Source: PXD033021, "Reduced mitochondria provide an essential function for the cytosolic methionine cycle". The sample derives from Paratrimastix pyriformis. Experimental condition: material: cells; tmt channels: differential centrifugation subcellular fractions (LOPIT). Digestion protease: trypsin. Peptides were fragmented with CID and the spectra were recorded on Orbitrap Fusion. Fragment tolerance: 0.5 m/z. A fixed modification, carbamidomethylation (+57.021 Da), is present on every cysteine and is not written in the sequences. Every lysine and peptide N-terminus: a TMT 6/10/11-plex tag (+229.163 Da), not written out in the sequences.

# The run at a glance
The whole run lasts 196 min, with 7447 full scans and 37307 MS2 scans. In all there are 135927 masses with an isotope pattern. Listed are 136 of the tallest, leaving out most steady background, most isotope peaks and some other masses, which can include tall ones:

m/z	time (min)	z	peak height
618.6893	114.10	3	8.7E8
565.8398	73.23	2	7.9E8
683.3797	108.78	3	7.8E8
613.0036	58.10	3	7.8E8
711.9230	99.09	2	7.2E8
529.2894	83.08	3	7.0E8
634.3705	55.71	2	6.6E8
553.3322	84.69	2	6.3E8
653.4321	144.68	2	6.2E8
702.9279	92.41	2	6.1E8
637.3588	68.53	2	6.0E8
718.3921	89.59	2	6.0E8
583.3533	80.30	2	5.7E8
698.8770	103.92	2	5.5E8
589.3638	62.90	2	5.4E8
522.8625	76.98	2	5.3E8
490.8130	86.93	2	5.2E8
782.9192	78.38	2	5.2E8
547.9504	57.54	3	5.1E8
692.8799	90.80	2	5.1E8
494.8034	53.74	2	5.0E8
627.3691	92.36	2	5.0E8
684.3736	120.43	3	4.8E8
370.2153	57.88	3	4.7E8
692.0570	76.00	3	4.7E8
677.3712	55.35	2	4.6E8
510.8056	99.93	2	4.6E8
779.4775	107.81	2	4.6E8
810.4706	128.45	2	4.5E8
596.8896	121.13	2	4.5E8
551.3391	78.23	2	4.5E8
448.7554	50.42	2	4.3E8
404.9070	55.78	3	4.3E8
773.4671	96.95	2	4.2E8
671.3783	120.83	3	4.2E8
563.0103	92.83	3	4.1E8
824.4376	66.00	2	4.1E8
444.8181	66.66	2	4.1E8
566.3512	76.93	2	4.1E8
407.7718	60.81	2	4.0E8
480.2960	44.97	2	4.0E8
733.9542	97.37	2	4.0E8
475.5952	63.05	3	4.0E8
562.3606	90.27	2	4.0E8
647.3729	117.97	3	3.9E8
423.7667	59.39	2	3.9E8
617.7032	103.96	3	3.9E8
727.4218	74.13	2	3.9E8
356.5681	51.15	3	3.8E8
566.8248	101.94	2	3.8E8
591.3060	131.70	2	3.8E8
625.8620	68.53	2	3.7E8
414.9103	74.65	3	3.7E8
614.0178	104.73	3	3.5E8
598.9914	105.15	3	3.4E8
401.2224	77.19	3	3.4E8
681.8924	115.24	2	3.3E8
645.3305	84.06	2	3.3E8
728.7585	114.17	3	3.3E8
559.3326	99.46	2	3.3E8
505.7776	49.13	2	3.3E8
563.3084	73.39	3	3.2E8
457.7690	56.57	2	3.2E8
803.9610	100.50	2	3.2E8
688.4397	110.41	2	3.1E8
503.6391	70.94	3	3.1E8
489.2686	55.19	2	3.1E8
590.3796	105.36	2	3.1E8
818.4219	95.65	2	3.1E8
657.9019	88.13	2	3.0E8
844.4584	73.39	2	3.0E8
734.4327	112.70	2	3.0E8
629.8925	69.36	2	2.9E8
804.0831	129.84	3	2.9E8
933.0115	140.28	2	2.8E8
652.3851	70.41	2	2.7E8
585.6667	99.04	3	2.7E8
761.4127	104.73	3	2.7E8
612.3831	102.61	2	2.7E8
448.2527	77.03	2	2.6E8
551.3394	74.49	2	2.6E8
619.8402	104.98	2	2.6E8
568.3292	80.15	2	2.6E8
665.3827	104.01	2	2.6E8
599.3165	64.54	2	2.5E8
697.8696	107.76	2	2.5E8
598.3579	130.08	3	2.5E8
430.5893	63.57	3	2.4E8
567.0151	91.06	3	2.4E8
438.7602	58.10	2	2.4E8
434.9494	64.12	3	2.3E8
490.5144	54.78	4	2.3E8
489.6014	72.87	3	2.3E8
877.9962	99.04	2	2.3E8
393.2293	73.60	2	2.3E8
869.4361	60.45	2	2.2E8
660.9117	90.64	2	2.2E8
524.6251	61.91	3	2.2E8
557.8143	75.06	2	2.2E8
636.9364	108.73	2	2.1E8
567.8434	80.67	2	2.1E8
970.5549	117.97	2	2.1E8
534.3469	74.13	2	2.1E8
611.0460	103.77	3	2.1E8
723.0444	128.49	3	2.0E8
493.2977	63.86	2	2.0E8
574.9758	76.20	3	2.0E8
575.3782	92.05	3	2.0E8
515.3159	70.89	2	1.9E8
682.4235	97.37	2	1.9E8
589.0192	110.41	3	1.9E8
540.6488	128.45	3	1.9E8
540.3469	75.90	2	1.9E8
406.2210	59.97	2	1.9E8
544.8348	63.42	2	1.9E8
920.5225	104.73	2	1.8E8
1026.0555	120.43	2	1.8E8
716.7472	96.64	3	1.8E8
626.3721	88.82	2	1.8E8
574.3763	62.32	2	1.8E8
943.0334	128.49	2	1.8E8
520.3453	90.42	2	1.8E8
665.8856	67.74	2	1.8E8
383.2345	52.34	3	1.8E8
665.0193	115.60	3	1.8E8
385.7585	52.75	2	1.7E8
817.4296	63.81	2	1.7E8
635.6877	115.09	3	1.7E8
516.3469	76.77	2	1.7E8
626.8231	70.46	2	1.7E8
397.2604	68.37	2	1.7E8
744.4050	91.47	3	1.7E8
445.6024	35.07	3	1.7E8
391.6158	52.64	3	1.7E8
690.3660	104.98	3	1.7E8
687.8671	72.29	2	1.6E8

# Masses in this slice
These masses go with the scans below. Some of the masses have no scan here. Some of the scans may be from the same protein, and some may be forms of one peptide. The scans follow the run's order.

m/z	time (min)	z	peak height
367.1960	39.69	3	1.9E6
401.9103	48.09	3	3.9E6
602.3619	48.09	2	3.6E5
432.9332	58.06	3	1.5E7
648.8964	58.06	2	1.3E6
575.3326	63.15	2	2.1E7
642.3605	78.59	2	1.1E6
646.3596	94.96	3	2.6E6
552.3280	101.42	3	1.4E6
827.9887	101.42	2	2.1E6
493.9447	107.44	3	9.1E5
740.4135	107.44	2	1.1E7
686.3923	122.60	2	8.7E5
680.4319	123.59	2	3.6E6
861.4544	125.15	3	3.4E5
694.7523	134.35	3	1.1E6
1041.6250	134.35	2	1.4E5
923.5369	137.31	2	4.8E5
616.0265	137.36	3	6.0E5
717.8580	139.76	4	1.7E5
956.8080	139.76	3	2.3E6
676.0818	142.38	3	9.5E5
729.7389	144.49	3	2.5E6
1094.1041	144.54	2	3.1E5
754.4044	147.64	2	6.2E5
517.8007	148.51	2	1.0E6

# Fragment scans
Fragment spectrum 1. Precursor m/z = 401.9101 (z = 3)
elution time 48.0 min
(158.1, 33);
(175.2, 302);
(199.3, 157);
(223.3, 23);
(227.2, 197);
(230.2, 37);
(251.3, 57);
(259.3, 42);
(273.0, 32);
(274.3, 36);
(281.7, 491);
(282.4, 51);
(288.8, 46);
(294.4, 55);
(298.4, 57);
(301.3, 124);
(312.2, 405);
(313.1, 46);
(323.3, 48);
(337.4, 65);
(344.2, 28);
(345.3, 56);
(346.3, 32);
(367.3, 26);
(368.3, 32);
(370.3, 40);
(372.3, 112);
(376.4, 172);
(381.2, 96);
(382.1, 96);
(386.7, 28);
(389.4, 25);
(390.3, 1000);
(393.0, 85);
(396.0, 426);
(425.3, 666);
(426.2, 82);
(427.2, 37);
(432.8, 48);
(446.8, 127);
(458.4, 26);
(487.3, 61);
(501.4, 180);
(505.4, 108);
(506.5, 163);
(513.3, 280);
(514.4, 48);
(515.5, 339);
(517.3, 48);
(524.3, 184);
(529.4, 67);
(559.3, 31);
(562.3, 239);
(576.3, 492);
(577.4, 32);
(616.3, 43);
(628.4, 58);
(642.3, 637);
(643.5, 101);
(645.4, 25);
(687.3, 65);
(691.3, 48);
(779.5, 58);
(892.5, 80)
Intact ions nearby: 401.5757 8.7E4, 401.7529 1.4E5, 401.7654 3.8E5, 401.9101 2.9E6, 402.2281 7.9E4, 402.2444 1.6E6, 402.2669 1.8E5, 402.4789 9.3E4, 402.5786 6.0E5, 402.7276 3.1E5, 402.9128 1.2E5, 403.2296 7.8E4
Peaks accounted for: 175.2 y1+ +R; 312.2 y2+ +H; 425.3 y3+ +L; 562.3 y4+ +H; 281.7 y4++; 691.3 y5+ +E; 301.3 b1+ +A; 513.3 b3+ +VL; 642.3 b4+ +E; 779.5 b5+ +H; 390.3 b5++; 892.5 b6+ +L; 446.8 b6++; 515.5 b7++ +H; 158.1 y1-NH3+; 506.5 b7-H2O++; 372.3 a2+; 396.0 p-H2O+++; 426.2 y3+ isotope; 514.4 b3+ isotope; 643.5 b4+ isotope
First choice: AVLEHLHR
Certainty: very high
From: HECT E3 ubiquitin ligase (PAPYR_11101, A0ABQ8U8Q8)

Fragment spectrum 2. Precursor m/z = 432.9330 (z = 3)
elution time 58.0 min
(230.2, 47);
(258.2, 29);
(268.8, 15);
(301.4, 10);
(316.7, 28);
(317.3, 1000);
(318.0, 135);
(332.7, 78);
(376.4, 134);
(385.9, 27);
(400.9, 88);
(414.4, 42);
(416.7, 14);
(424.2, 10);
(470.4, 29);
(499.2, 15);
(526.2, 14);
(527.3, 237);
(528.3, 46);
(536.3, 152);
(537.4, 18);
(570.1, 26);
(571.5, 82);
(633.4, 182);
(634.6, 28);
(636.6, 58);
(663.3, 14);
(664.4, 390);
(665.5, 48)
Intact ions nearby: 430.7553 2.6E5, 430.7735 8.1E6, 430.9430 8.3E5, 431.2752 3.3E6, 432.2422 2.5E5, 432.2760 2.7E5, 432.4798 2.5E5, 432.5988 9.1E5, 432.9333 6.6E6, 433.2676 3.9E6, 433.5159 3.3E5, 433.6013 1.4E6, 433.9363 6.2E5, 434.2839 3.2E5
Peaks accounted for: 376.4 y1+ +K; 536.3 y2+ +C; 633.4 y3+ +P; 317.3 y3++; 385.9 y4++ +H; 414.4 b2+ +AL; 527.3 b3+ +I; 664.4 b4+ +H; 332.7 b4++; 528.3 b3+ isotope; 537.4 y2+ isotope; 665.5 b4+ isotope
First choice: ALIHPCK
Certainty: very high
From: HECT E3 ubiquitin ligase (PAPYR_11101, A0ABQ8U8Q8)

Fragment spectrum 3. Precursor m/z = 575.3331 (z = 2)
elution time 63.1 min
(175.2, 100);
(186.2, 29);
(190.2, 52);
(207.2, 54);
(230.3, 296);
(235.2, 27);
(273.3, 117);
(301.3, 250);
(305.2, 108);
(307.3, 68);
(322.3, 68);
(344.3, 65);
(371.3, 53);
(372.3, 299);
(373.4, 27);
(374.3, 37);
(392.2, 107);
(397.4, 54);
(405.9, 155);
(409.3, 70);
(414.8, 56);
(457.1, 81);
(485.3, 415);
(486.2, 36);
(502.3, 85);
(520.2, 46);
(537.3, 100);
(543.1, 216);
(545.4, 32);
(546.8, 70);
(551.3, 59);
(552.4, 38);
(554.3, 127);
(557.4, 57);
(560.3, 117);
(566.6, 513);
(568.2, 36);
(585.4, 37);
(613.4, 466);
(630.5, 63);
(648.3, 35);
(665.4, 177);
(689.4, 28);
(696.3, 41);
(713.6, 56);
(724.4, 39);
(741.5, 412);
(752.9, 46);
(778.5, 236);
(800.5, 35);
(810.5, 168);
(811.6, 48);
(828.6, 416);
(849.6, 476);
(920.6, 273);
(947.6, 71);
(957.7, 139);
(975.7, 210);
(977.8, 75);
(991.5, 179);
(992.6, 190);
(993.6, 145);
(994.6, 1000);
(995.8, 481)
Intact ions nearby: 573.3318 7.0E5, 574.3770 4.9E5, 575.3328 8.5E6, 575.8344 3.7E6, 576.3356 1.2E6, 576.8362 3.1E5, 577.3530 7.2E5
Peaks accounted for: 175.2 y1+ +R; 322.3 y2+ +F; 409.3 y3+ +S; 537.3 y4+ +Q; 665.4 y5+ +Q; 778.5 y6+ +L; 849.6 y7+ +A; 301.3 b1+ +A; 372.3 b2+ +A; 485.3 b3+ +L; 613.4 b4+ +Q; 741.5 b5+ +Q; 828.6 b6+ +S; 975.7 b7+ +F; 305.2 y2-NH3+; 392.2 y3-NH3+; 520.2 y4-NH3+; 724.4 b5-NH3+; 810.5 b6-H2O+; 957.7 b7-H2O+; 273.3 a1+; 344.3 a2+; 585.4 a4+; 713.6 a5+; 947.6 a7+; 566.6 p-H2O++; 373.4 b2+ isotope; 486.2 b3+ isotope
First choice: AALQQSFR
Certainty: very high
From: HECT E3 ubiquitin ligase (PAPYR_11101, A0ABQ8U8Q8)

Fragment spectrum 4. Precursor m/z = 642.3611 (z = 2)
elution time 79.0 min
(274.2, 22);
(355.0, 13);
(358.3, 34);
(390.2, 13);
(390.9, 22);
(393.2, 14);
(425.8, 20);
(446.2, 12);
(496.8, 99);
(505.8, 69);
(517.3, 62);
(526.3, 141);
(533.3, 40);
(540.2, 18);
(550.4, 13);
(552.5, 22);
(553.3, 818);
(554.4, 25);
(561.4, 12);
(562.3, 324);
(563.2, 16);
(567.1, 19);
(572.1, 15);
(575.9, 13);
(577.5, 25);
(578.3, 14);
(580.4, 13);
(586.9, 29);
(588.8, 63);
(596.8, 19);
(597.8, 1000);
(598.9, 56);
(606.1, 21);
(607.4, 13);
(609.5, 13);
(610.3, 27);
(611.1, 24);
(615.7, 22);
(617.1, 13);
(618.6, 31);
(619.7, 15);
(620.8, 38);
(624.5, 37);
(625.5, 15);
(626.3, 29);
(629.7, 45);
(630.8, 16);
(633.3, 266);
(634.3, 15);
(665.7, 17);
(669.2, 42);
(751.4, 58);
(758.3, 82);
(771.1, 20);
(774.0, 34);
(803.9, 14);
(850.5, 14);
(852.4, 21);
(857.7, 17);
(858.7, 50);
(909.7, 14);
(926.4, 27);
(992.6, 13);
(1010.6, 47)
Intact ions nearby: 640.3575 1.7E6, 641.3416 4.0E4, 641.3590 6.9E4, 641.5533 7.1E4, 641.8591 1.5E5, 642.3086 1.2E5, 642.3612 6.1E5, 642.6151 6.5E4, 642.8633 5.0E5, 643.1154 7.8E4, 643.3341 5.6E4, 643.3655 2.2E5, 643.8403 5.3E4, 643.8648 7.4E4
Peaks accounted for: 274.2 y3+ +LAA; 533.3 y6+ +TGT; 758.3 y8+ +PQ; 926.4 y10+ +PA; 358.3 b2+ +GA; 526.3 b4+ +PA; 751.4 b6+ +PQ; 852.4 b7+ +T; 1010.6 b9+ +GT; 633.3 p-H2O++
First choice: GAPAPQTGTLAA
Certainty: moderate
From: HECT E3 ubiquitin ligase (PAPYR_11101, A0ABQ8U8Q8), if the peptide is right

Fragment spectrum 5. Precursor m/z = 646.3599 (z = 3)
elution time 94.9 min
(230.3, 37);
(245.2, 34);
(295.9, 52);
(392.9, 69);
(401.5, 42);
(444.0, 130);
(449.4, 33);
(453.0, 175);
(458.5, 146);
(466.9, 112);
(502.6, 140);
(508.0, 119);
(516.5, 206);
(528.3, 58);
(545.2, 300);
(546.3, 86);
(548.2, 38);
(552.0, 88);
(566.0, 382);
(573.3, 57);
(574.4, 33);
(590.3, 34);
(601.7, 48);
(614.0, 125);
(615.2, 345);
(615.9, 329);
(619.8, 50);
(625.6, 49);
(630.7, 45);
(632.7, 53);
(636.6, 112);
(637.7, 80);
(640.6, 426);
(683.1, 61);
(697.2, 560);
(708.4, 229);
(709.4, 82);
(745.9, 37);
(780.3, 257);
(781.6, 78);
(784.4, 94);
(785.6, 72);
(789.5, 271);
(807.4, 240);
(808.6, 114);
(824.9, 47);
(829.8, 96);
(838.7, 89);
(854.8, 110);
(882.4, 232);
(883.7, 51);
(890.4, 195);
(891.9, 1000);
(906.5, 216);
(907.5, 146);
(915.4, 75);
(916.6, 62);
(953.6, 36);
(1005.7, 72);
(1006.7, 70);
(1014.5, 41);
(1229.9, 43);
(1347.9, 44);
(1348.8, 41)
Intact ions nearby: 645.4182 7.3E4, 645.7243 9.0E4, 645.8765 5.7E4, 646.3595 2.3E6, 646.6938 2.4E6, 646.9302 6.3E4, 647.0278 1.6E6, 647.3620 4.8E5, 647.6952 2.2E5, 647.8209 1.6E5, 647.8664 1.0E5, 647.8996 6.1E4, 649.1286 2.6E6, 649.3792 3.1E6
Peaks accounted for: 545.2 y5+; 708.4 y6+ +Y; 807.4 y7+ +V; 906.5 y8+ +V; 1005.7 y9+ +V; 590.3 b3+ +FGR; 295.9 b3++; 401.5 b5++ +PN; 466.9 b6++ +M; 516.5 b7++ +V; 566.0 b8++ +V; 1229.9 b9+ +V; 615.2 b9++; 697.2 b10++ +Y; 838.7 b13++ +PSV; 882.4 b14++ +S; 245.2 y2-NH3+; 528.3 y5-NH3+; 573.3 b3-NH3+; 784.4 b5-NH3+; 915.4 b6-NH3+; 1014.5 b7-NH3+; 640.6 p-H2O+++; 546.3 y5+ isotope; 709.4 y6+ isotope; 808.6 y7+ isotope; 907.5 y8+ isotope
First choice: FGRPNMVVVYPSVSR
Certainty: very high
From: HECT E3 ubiquitin ligase (PAPYR_11101, A0ABQ8U8Q8)

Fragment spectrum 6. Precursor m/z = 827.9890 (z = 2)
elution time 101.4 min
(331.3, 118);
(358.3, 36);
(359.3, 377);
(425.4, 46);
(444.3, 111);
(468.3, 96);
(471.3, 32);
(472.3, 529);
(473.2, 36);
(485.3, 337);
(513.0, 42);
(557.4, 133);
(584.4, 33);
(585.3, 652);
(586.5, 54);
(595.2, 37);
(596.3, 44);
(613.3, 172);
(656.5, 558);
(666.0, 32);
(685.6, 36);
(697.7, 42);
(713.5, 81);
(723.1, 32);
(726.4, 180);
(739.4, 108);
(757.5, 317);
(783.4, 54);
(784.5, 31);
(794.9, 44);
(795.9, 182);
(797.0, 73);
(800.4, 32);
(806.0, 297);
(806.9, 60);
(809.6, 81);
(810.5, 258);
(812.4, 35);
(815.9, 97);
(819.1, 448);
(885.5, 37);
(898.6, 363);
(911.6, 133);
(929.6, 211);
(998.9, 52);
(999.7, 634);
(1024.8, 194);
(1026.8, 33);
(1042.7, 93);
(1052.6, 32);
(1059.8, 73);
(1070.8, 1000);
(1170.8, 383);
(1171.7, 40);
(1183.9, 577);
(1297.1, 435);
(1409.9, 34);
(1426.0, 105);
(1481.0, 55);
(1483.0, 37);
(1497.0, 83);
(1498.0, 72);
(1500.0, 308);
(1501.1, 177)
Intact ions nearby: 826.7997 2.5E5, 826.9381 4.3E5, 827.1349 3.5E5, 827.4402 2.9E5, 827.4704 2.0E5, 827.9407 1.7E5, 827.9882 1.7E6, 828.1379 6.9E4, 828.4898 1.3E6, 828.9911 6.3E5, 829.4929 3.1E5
Peaks accounted for: 485.3 y5+; 613.3 y6+ +Q; 726.4 y7+ +L; 898.6 y9+ +AT; 999.7 y10+ +T; 1070.8 y11+ +A; 1183.9 y12+ +L; 1297.1 y13+ +L; 359.3 b1+ +E; 472.3 b2+ +L; 585.3 b3+ +L; 656.5 b4+ +A; 757.5 b5+ +T; 929.6 b7+ +AT; 1042.7 b8+ +L; 1170.8 b9+ +Q; 1409.9 b12+ +PAA; 1481.0 b13+ +A; 468.3 y5-NH3+; 595.2 y6-H2O+; 596.3 y6-NH3+; 809.6 y8-H2O+; 1052.6 y11-H2O+; 739.4 b5-H2O+; 911.6 b7-H2O+; 1024.8 b8-H2O+; 331.3 a1+; 444.3 a2+; 557.4 a3+; 800.4 a6+; 810.5 b6-H2O+ or y8-NH3+; 819.1 p-H2O++; 473.2 b2+ isotope; 586.5 b3+ isotope; 1171.7 b9+ isotope
First choice: ELLATATLQPAAAR
Certainty: very high
From: HECT E3 ubiquitin ligase (PAPYR_11101, A0ABQ8U8Q8)

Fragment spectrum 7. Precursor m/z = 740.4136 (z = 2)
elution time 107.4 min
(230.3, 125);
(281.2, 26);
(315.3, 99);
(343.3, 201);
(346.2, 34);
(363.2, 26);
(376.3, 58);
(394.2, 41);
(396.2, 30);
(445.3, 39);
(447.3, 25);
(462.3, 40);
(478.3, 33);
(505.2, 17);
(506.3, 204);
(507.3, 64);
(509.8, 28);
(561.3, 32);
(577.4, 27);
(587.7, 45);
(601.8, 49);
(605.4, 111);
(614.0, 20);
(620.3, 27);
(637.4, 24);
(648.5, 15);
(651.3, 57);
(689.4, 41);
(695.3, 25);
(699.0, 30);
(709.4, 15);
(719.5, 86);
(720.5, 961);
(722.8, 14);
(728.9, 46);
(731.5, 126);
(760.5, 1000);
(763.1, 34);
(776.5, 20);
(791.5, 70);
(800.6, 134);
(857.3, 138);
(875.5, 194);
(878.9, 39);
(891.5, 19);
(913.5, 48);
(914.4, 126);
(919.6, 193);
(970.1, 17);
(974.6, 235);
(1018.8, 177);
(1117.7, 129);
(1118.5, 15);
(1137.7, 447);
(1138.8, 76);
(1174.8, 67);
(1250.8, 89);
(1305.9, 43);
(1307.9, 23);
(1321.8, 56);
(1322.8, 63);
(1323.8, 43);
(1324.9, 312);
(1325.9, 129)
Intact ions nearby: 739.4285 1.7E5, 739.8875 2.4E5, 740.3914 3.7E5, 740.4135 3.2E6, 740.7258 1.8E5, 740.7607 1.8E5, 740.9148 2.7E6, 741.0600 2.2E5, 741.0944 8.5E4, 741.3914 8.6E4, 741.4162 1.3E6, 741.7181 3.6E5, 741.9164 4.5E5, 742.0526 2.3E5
Peaks accounted for: 363.2 y3+ +GMR; 462.3 y4+ +V; 281.2 y5++ +V; 689.4 y6+ +Q; 760.5 y7+ +A; 875.5 y8+ +D; 974.6 y9+ +V; 1137.7 y10+ +Y; 343.3 b1+ +L; 506.3 b2+ +Y; 605.4 b3+ +V; 720.5 b4+ +D; 791.5 b5+ +A; 919.6 b6+ +Q; 1018.8 b7+ +V; 1117.7 b8+ +V; 1174.8 b9+ +G; 346.2 y3-NH3+; 445.3 y4-NH3+; 315.3 a1+; 478.3 a2+; 577.4 a3+; 731.5 p-H2O++; 507.3 b2+ isotope; 1118.5 b8+ isotope; 1138.8 y10+ isotope
First choice: LYVDAQVVGMR
Certainty: very high
From: HECT E3 ubiquitin ligase (PAPYR_11101, A0ABQ8U8Q8)

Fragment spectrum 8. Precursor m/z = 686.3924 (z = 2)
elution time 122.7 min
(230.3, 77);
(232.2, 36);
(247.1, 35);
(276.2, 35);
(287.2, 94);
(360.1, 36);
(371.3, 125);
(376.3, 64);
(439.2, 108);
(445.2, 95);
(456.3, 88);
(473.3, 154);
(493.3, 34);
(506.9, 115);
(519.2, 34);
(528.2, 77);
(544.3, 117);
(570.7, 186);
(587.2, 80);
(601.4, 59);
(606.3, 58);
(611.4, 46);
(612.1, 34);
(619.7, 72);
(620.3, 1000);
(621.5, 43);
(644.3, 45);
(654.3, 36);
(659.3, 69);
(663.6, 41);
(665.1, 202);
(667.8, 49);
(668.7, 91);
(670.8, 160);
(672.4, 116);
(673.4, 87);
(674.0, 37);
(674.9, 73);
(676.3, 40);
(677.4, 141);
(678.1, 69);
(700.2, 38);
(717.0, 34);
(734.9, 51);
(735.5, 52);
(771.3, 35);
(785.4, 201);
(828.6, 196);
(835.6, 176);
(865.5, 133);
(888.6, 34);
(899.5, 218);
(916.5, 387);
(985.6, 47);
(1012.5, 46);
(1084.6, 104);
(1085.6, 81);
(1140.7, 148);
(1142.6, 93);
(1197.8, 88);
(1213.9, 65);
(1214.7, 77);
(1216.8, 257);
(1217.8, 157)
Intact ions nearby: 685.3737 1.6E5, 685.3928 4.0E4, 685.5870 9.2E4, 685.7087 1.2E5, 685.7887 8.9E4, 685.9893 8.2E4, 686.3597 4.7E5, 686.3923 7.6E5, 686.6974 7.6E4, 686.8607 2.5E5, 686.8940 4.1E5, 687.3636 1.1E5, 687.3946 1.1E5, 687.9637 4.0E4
Peaks accounted for: 456.3 y4+; 587.2 y5+ +M; 828.6 y8+ +GAL; 899.5 y9+ +A; 1085.6 y10+ +W; 287.2 b1+ +G; 473.3 b2+ +W; 544.3 b3+ +A; 601.4 b4+ +G; 672.4 b5+ +A; 785.4 b6+ +L; 916.5 b7+ +M; 1084.6 b9+ +PA; 439.2 y4-NH3+; 654.3 b5-H2O+; 445.2 a2+; 644.3 a5+; 985.6 a8+; 677.4 p-H2O++
First choice: GWAGALMPALR
Certainty: very high
From: HECT E3 ubiquitin ligase (PAPYR_11101, A0ABQ8U8Q8)

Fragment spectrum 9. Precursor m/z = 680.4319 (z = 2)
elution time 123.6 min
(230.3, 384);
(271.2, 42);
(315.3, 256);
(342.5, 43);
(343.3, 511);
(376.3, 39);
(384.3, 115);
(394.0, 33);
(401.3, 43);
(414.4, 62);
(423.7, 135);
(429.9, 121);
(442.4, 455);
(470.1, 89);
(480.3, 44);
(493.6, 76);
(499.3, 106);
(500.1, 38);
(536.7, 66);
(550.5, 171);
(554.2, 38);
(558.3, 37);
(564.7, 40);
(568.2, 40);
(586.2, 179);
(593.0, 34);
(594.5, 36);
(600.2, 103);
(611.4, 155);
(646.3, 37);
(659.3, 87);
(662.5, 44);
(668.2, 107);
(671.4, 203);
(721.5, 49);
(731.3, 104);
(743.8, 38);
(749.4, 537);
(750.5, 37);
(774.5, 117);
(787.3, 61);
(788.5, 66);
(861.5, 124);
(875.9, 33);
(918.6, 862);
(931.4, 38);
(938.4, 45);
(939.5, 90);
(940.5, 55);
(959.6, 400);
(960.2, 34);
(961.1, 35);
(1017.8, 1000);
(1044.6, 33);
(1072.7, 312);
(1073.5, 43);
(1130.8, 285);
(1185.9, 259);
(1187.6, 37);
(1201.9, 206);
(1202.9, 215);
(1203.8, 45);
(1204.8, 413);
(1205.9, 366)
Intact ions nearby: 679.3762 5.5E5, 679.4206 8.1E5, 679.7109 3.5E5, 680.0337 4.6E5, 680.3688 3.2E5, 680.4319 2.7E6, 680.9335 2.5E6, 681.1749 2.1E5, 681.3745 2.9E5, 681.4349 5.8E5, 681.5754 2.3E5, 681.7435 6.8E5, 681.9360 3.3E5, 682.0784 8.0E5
Peaks accounted for: 401.3 y3+ +LLR; 611.4 y5+ +PI; 774.5 y6+ +Y; 861.5 y7+ +S; 918.6 y8+ +G; 1017.8 y9+ +V; 343.3 b1+ +L; 442.4 b2+ +V; 499.3 b3+ +G; 586.2 b4+ +S; 749.4 b5+ +Y; 959.6 b7+ +PI; 1072.7 b8+ +L; 271.2 y2-NH3+; 384.3 y3-NH3+; 594.5 y5-NH3+; 315.3 a1+; 414.4 a2+; 721.5 a5+; 1044.6 a8+; 671.4 p-H2O++; 750.5 b5+ isotope
First choice: LVGSYPILLR
Certainty: very high
From: HECT E3 ubiquitin ligase (PAPYR_11101, A0ABQ8U8Q8)

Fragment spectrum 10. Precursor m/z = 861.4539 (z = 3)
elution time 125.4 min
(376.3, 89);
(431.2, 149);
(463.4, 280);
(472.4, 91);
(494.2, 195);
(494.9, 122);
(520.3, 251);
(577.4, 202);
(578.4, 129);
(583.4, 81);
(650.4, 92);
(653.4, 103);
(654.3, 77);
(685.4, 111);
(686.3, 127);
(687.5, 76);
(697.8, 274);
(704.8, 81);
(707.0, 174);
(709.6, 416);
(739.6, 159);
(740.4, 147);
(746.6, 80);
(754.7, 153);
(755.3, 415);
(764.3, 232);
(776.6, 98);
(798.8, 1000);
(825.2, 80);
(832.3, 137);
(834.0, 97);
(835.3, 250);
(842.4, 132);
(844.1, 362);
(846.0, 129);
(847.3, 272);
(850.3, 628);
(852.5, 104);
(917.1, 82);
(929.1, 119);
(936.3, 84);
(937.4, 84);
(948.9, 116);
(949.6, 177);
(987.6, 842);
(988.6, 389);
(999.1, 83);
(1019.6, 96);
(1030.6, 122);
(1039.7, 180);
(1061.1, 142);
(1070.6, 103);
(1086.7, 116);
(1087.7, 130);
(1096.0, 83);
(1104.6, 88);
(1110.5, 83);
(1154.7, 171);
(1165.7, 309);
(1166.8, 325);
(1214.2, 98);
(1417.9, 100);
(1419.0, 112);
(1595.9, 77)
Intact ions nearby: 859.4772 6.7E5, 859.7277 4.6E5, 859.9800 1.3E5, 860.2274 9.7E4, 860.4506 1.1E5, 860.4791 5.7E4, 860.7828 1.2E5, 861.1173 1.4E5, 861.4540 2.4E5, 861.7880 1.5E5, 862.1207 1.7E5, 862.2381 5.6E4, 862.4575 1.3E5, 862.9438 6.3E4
Peaks accounted for: 376.3 y1+ +K; 463.4 y2+ +S; 987.6 y7+; 1086.7 y8+ +V; 1417.9 y11+ +PSF; 709.6 y11++; 577.4 b3+ +M[Oxidation]TV; 1165.7 b8+; 1595.9 b12+; 798.8 b12++; 847.3 b13++ +P; 687.5 y4-NH3+; 1019.6 b7-H2O+; 988.6 y7+ isotope
First choice: M[Oxidation]TVPMMTQPSFVPADQLSK
Certainty: low
Lower-ranked matches: MTVPM[Oxidation]MTQPSFVPADQLSK (very low); MTVPMM[Oxidation]TQPSFVPADQLSK (very low)
Localization is not certain.
From: HECT E3 ubiquitin ligase (PAPYR_11101, A0ABQ8U8Q8)

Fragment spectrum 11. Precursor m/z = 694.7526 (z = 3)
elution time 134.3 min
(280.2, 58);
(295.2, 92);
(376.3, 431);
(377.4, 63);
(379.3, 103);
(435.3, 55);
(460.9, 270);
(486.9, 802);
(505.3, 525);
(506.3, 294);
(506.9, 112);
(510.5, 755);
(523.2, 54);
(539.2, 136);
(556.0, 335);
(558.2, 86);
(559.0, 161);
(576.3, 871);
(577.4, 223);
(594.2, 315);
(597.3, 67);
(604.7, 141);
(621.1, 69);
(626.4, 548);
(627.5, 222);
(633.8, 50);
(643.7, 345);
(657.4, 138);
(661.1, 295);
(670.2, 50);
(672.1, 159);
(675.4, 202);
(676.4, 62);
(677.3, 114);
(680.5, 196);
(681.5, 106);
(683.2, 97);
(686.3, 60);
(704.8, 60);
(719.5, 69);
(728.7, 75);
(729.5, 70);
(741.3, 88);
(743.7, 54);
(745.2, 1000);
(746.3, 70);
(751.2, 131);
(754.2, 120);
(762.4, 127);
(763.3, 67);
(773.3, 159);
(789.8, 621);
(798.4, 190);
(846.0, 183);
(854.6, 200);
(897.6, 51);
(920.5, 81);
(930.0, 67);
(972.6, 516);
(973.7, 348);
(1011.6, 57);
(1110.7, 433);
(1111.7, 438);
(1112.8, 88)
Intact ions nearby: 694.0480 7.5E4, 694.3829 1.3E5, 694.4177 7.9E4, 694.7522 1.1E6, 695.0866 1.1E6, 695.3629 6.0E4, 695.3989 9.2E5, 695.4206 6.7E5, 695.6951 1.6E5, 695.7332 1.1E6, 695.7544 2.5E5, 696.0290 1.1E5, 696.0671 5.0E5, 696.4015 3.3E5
Peaks accounted for: 376.3 y1+ +K; 505.3 y2+ +E; 576.3 y3+ +A; 675.4 y4+ +V; 762.4 y5+ +S; 972.6 y7+ +PL; 486.9 y7++; 680.5 y10++ +QCV; 626.4 b4+; 1011.6 b7+ +PQC; 1110.7 b8+ +V; 556.0 b8++; 604.7 b9++ +P; 661.1 b10++ +L; 754.2 b12++ +SV; 789.8 b13++ +A; 657.4 y4-H2O+; 745.2 b12-H2O++; 377.4 y1+ isotope; 577.4 y3+ isotope; 627.5 b4+ isotope; 676.4 y4+ isotope; 763.3 y5+ isotope; 973.7 y7+ isotope
First choice: GILLPQCVPLSVAEK
Certainty: very high
From: HECT E3 ubiquitin ligase (PAPYR_11101, A0ABQ8U8Q8)

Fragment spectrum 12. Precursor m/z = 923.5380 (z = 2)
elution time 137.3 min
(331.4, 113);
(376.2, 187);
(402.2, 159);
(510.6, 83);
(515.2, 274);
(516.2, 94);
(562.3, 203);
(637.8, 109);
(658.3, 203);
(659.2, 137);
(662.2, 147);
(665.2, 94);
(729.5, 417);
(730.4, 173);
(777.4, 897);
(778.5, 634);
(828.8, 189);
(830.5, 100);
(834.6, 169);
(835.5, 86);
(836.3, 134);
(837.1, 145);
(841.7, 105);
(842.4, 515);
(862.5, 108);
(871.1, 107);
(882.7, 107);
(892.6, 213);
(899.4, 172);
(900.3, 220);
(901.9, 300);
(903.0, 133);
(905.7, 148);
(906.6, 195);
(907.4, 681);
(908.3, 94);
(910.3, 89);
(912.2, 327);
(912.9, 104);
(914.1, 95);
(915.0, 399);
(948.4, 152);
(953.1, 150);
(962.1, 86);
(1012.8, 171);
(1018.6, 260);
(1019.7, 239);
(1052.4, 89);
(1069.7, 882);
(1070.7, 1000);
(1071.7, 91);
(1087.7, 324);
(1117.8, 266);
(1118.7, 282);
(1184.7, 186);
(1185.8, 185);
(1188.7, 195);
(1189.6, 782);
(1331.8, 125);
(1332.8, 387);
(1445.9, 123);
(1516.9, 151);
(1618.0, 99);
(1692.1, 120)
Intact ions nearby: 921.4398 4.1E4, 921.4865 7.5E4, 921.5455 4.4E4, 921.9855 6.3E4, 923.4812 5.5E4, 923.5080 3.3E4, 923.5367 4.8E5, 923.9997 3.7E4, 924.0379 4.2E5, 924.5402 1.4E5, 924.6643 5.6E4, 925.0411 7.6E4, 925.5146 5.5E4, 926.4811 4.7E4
Peaks accounted for: 658.3 y6+; 729.5 y7+ +A; 899.4 y9+ +AV; 1012.8 y10+ +L; 1069.7 y11+ +G; 1184.7 y12+ +D; 1331.8 y13+ +F; 331.4 b1+ +T; 402.2 b2+ +A; 515.2 b3+ +L; 777.4 b5+ +FD; 834.6 b6+ +G; 1018.6 b8+ +LA; 1117.8 b9+ +V; 1188.7 b10+ +A; 915.0 p-H2O++; 516.2 b3+ isotope; 730.4 y7+ isotope; 835.5 b6+ isotope
First choice: TALFDGLAVAPTLTAR
Certainty: very high
From: HECT E3 ubiquitin ligase (PAPYR_11101, A0ABQ8U8Q8)

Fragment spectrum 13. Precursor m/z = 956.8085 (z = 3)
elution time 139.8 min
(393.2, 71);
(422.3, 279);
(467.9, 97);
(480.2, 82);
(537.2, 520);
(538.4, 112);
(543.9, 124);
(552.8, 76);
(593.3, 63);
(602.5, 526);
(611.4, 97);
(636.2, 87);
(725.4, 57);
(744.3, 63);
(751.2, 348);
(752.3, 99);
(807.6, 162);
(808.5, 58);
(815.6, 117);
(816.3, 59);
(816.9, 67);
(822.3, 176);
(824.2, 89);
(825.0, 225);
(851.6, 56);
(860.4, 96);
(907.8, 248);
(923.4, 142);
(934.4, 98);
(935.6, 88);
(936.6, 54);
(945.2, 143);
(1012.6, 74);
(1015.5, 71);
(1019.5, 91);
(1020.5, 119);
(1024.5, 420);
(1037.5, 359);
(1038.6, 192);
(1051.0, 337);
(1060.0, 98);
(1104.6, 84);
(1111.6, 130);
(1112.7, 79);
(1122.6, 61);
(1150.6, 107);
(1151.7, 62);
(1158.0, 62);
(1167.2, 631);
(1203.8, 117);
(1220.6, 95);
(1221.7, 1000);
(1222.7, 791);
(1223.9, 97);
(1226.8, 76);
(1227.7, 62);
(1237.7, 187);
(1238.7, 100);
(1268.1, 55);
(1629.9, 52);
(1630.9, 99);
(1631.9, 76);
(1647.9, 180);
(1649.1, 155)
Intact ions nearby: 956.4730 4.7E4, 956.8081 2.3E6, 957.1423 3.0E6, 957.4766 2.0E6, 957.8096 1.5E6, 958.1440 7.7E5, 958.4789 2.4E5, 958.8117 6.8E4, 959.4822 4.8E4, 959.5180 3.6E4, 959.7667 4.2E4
Peaks accounted for: 422.3 y3+ +SCR; 537.2 y4+ +D; 822.3 y7+ +ADV; 923.4 y8+ +T; 1037.5 y9+ +N; 1150.6 y10+ +I; 1237.7 y11+ +S; 1647.9 y15+; 934.4 b6+; 467.9 b6++; 1122.6 b8+ +ST; 1221.7 b9+ +V; 611.4 b9++; 860.4 b14++; 1024.5 b17++ +INT; 1060.0 b18++ +A; 1019.5 y9-H2O+; 1020.5 y9-NH3+; 1220.6 y11-NH3+; 1629.9 y15-H2O+; 1630.9 y15-NH3+; 815.6 y15-H2O++; 1104.6 b8-H2O+; 807.6 b13-H2O++; 907.8 b15-H2O++; 751.2 y6+ or b12-H2O++; 538.4 y4+ isotope; 1038.6 y9+ isotope; 1151.7 y10+ isotope; 1222.7 b9+ isotope; 1238.7 y11+ isotope; 1649.1 y15+ isotope
First choice: ATWSCVSTVPLSLSINTADVDSCR
Certainty: very high
From: HECT E3 ubiquitin ligase (PAPYR_11101, A0ABQ8U8Q8)

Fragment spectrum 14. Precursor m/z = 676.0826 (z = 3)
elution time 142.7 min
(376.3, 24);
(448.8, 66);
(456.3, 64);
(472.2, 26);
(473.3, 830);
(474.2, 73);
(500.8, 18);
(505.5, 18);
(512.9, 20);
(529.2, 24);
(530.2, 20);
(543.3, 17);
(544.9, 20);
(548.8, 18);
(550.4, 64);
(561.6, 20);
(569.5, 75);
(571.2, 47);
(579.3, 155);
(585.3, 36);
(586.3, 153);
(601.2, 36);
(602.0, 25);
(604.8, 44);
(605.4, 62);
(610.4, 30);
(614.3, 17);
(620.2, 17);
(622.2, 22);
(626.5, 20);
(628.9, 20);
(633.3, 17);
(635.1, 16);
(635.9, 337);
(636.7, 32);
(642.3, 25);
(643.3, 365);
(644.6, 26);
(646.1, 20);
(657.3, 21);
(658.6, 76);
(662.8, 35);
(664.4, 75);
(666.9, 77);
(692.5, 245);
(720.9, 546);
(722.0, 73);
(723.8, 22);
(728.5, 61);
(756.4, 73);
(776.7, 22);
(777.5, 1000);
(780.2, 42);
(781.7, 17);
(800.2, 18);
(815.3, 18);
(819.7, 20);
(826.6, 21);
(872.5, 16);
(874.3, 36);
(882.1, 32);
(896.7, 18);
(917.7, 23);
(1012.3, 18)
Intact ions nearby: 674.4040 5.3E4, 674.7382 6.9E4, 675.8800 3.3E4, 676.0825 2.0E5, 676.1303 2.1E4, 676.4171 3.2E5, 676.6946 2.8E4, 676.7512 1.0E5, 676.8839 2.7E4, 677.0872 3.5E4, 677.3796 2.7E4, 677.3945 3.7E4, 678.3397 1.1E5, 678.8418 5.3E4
Peaks accounted for: 376.3 y1+ +K; 473.3 y2+ +P; 643.3 y4+ +GL; 756.4 y5+ +L; 657.3 b5+; 728.5 b6+ +A; 579.3 b11++; 635.9 b12++ +I; 692.5 b13++ +L; 586.3 y3+ or b4+; 720.9 y13++ or b14++; 777.5 y14++ or b15++; 474.2 y2+ isotope
First choice: AATLAASVGEGILGLPK
Certainty: very high
From: HECT E3 ubiquitin ligase (PAPYR_11101, A0ABQ8U8Q8)

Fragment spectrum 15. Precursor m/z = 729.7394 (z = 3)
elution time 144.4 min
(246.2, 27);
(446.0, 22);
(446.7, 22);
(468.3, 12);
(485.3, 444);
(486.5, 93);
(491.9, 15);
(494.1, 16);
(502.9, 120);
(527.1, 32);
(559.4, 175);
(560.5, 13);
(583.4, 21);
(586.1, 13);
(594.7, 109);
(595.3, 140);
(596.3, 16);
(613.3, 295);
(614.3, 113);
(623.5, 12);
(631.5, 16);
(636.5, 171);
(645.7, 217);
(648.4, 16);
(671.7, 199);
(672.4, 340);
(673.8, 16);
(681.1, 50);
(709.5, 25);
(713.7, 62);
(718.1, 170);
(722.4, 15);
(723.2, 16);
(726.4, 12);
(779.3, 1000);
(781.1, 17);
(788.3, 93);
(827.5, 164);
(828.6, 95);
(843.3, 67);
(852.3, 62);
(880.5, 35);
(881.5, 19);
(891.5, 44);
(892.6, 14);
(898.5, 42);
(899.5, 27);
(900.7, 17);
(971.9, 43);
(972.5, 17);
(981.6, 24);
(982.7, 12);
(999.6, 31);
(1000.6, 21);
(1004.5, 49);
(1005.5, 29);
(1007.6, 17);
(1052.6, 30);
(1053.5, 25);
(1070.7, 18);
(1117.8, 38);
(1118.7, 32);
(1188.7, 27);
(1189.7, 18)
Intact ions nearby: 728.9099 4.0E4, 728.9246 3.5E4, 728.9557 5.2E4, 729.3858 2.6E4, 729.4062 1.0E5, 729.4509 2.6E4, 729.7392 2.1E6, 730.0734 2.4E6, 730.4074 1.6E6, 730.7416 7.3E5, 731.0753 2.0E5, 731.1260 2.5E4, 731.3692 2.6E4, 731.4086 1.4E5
Against scan 6, the neutral mass is about 532.23 Da heavier. The peaks in common include that scan's y5+, y6+, y9+ and y10+. Moved by the same mass: that scan's b2+ to 1004.5 (b7+ here), b4+ to 1188.7 (b9+ here).
Peaks accounted for: 246.2 y2+ +AR; 485.3 y5+ +PAA; 613.3 y6+ +Q; 827.5 y8+ +TL; 898.5 y9+ +A; 999.6 y10+ +T; 713.7 y14++; 648.4 b4+; 1004.5 b7+ +NEL; 502.9 b7++; 559.4 b8++ +L; 1188.7 b9+ +A; 594.7 b9++; 645.7 b10++ +T; 788.3 b13++ +ATL; 880.5 y9-H2O+; 981.6 y10-H2O+; 1052.6 y11-H2O+; 583.4 y12-H2O++; 636.5 b10-H2O++; 672.4 b11-H2O++; 779.3 b13-H2O++; 486.5 y5+ isotope; 614.3 y6+ isotope; 828.6 y8+ isotope; 881.5 y9-H2O+ isotope; 899.5 y9+ isotope; 982.7 y10-H2O+ isotope; 1000.6 y10+ isotope; 1005.5 b7+ isotope; 1189.7 b9+ isotope
First choice: SMSLNELLATATLQPAAAR
Certainty: very high
From: HECT E3 ubiquitin ligase (PAPYR_11101, A0ABQ8U8Q8)

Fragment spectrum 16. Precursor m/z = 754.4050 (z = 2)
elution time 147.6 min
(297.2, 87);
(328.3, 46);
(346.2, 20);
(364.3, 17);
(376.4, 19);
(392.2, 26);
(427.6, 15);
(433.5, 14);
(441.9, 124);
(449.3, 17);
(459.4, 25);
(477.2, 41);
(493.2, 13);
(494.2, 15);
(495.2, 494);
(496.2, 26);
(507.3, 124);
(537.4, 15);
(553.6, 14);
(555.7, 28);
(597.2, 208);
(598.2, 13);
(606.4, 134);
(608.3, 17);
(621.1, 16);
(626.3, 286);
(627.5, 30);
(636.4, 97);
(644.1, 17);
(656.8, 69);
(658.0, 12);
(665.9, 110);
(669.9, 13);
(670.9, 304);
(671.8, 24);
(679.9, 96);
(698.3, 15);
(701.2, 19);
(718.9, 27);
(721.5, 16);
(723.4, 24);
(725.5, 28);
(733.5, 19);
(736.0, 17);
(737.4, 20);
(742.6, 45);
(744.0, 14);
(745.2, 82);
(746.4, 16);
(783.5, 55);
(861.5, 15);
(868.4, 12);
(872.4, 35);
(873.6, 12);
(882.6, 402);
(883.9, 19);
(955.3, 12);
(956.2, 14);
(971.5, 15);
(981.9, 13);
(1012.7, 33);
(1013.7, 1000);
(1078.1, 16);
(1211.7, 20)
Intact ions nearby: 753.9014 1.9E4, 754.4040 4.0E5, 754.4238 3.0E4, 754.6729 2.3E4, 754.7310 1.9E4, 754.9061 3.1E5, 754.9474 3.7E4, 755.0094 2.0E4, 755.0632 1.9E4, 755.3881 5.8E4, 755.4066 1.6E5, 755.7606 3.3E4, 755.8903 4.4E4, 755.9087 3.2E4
Peaks accounted for: 297.2 y2+ +FM; 495.2 y4+ +PT; 626.3 y5+ +M; 872.4 y7+ +FV; 636.4 b4+; 783.5 b5+ +F; 882.6 b6+ +V; 441.9 b6++; 1013.7 b7+ +M; 507.3 b7++; 606.4 b9++ +PT; 679.9 b10++ +F; 477.2 y4-H2O+; 745.2 p-H2O++; 496.2 y4+ isotope; 873.6 y7+ isotope
First choice: GHLVFVMPTFM
Certainty: very high
From: HECT E3 ubiquitin ligase (PAPYR_11101, A0ABQ8U8Q8)

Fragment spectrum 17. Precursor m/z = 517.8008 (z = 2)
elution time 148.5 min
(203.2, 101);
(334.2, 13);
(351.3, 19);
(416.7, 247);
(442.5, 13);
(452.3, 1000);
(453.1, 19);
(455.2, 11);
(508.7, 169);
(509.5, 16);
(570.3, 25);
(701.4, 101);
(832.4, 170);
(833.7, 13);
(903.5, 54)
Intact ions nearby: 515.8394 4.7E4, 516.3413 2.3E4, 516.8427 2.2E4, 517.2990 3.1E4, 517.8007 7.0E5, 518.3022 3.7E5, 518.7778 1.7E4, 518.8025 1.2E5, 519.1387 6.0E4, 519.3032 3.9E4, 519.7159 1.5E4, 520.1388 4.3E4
Peaks accounted for: 203.2 y2+ +AL; 334.2 y3+ +M; 570.3 b3+ +LVQ; 701.4 b4+ +M; 832.4 b5+ +M; 903.5 b6+ +A; 508.7 p-H2O++
First choice: LVQMMAL
Certainty: very high
From: HECT E3 ubiquitin ligase (PAPYR_11101, A0ABQ8U8Q8)

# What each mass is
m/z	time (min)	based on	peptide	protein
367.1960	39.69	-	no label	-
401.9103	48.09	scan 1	AVLEHLHR	HECT E3 ubiquitin ligase (A0ABQ8U8Q8)
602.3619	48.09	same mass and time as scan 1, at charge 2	AVLEHLHR	HECT E3 ubiquitin ligase (A0ABQ8U8Q8)
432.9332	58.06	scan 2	ALIHPCK	HECT E3 ubiquitin ligase (A0ABQ8U8Q8)
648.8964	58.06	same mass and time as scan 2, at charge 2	ALIHPCK	HECT E3 ubiquitin ligase (A0ABQ8U8Q8)
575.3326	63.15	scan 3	AALQQSFR	HECT E3 ubiquitin ligase (A0ABQ8U8Q8)
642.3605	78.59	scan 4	GAPAPQTGTLAA (uncertain)	HECT E3 ubiquitin ligase (A0ABQ8U8Q8), if the peptide is right
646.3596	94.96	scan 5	FGRPNMVVVYPSVSR	HECT E3 ubiquitin ligase (A0ABQ8U8Q8)
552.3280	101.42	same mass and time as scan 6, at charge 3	ELLATATLQPAAAR	HECT E3 ubiquitin ligase (A0ABQ8U8Q8)
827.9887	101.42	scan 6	ELLATATLQPAAAR	HECT E3 ubiquitin ligase (A0ABQ8U8Q8)
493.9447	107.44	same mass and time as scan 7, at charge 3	LYVDAQVVGMR	HECT E3 ubiquitin ligase (A0ABQ8U8Q8)
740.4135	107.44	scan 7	LYVDAQVVGMR	HECT E3 ubiquitin ligase (A0ABQ8U8Q8)
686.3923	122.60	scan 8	GWAGALMPALR	HECT E3 ubiquitin ligase (A0ABQ8U8Q8)
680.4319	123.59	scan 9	LVGSYPILLR	HECT E3 ubiquitin ligase (A0ABQ8U8Q8)
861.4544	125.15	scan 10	M[Oxidation]TVPMMTQPSFVPADQLSK (site uncertain)	HECT E3 ubiquitin ligase (A0ABQ8U8Q8)
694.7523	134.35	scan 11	GILLPQCVPLSVAEK	HECT E3 ubiquitin ligase (A0ABQ8U8Q8)
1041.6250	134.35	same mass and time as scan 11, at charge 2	GILLPQCVPLSVAEK	HECT E3 ubiquitin ligase (A0ABQ8U8Q8)
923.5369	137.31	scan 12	TALFDGLAVAPTLTAR	HECT E3 ubiquitin ligase (A0ABQ8U8Q8)
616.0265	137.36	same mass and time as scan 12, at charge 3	TALFDGLAVAPTLTAR	HECT E3 ubiquitin ligase (A0ABQ8U8Q8)
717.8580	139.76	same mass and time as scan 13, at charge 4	ATWSCVSTVPLSLSINTADVDSCR	HECT E3 ubiquitin ligase (A0ABQ8U8Q8)
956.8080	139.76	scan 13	ATWSCVSTVPLSLSINTADVDSCR	HECT E3 ubiquitin ligase (A0ABQ8U8Q8)
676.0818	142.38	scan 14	AATLAASVGEGILGLPK	HECT E3 ubiquitin ligase (A0ABQ8U8Q8)
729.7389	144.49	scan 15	SMSLNELLATATLQPAAAR	HECT E3 ubiquitin ligase (A0ABQ8U8Q8)
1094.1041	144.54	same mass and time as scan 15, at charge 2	SMSLNELLATATLQPAAAR	HECT E3 ubiquitin ligase (A0ABQ8U8Q8)
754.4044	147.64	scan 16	GHLVFVMPTFM	HECT E3 ubiquitin ligase (A0ABQ8U8Q8)
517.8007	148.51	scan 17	LVQMMAL	HECT E3 ubiquitin ligase (A0ABQ8U8Q8)

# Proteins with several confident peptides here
- Scans 1, 2, 3, 5, 6, 7, 8, 9, 10, 11, 12, 13, 14, 15, 16 and 17: 16 peptides of HECT E3 ubiquitin ligase (PAPYR_11101, A0ABQ8U8Q8). These scans cover residues 272-282, 340-349, 652-659, 741-747, 874-888, 938-954, 1060-1075, 1418-1425, 1647-1657, 1671-1677, 1810-1824, 1955-1978, 2139-2149, 2154-2172 and 2260-2278 of its 3582 residues. Scan 4 may belong here too.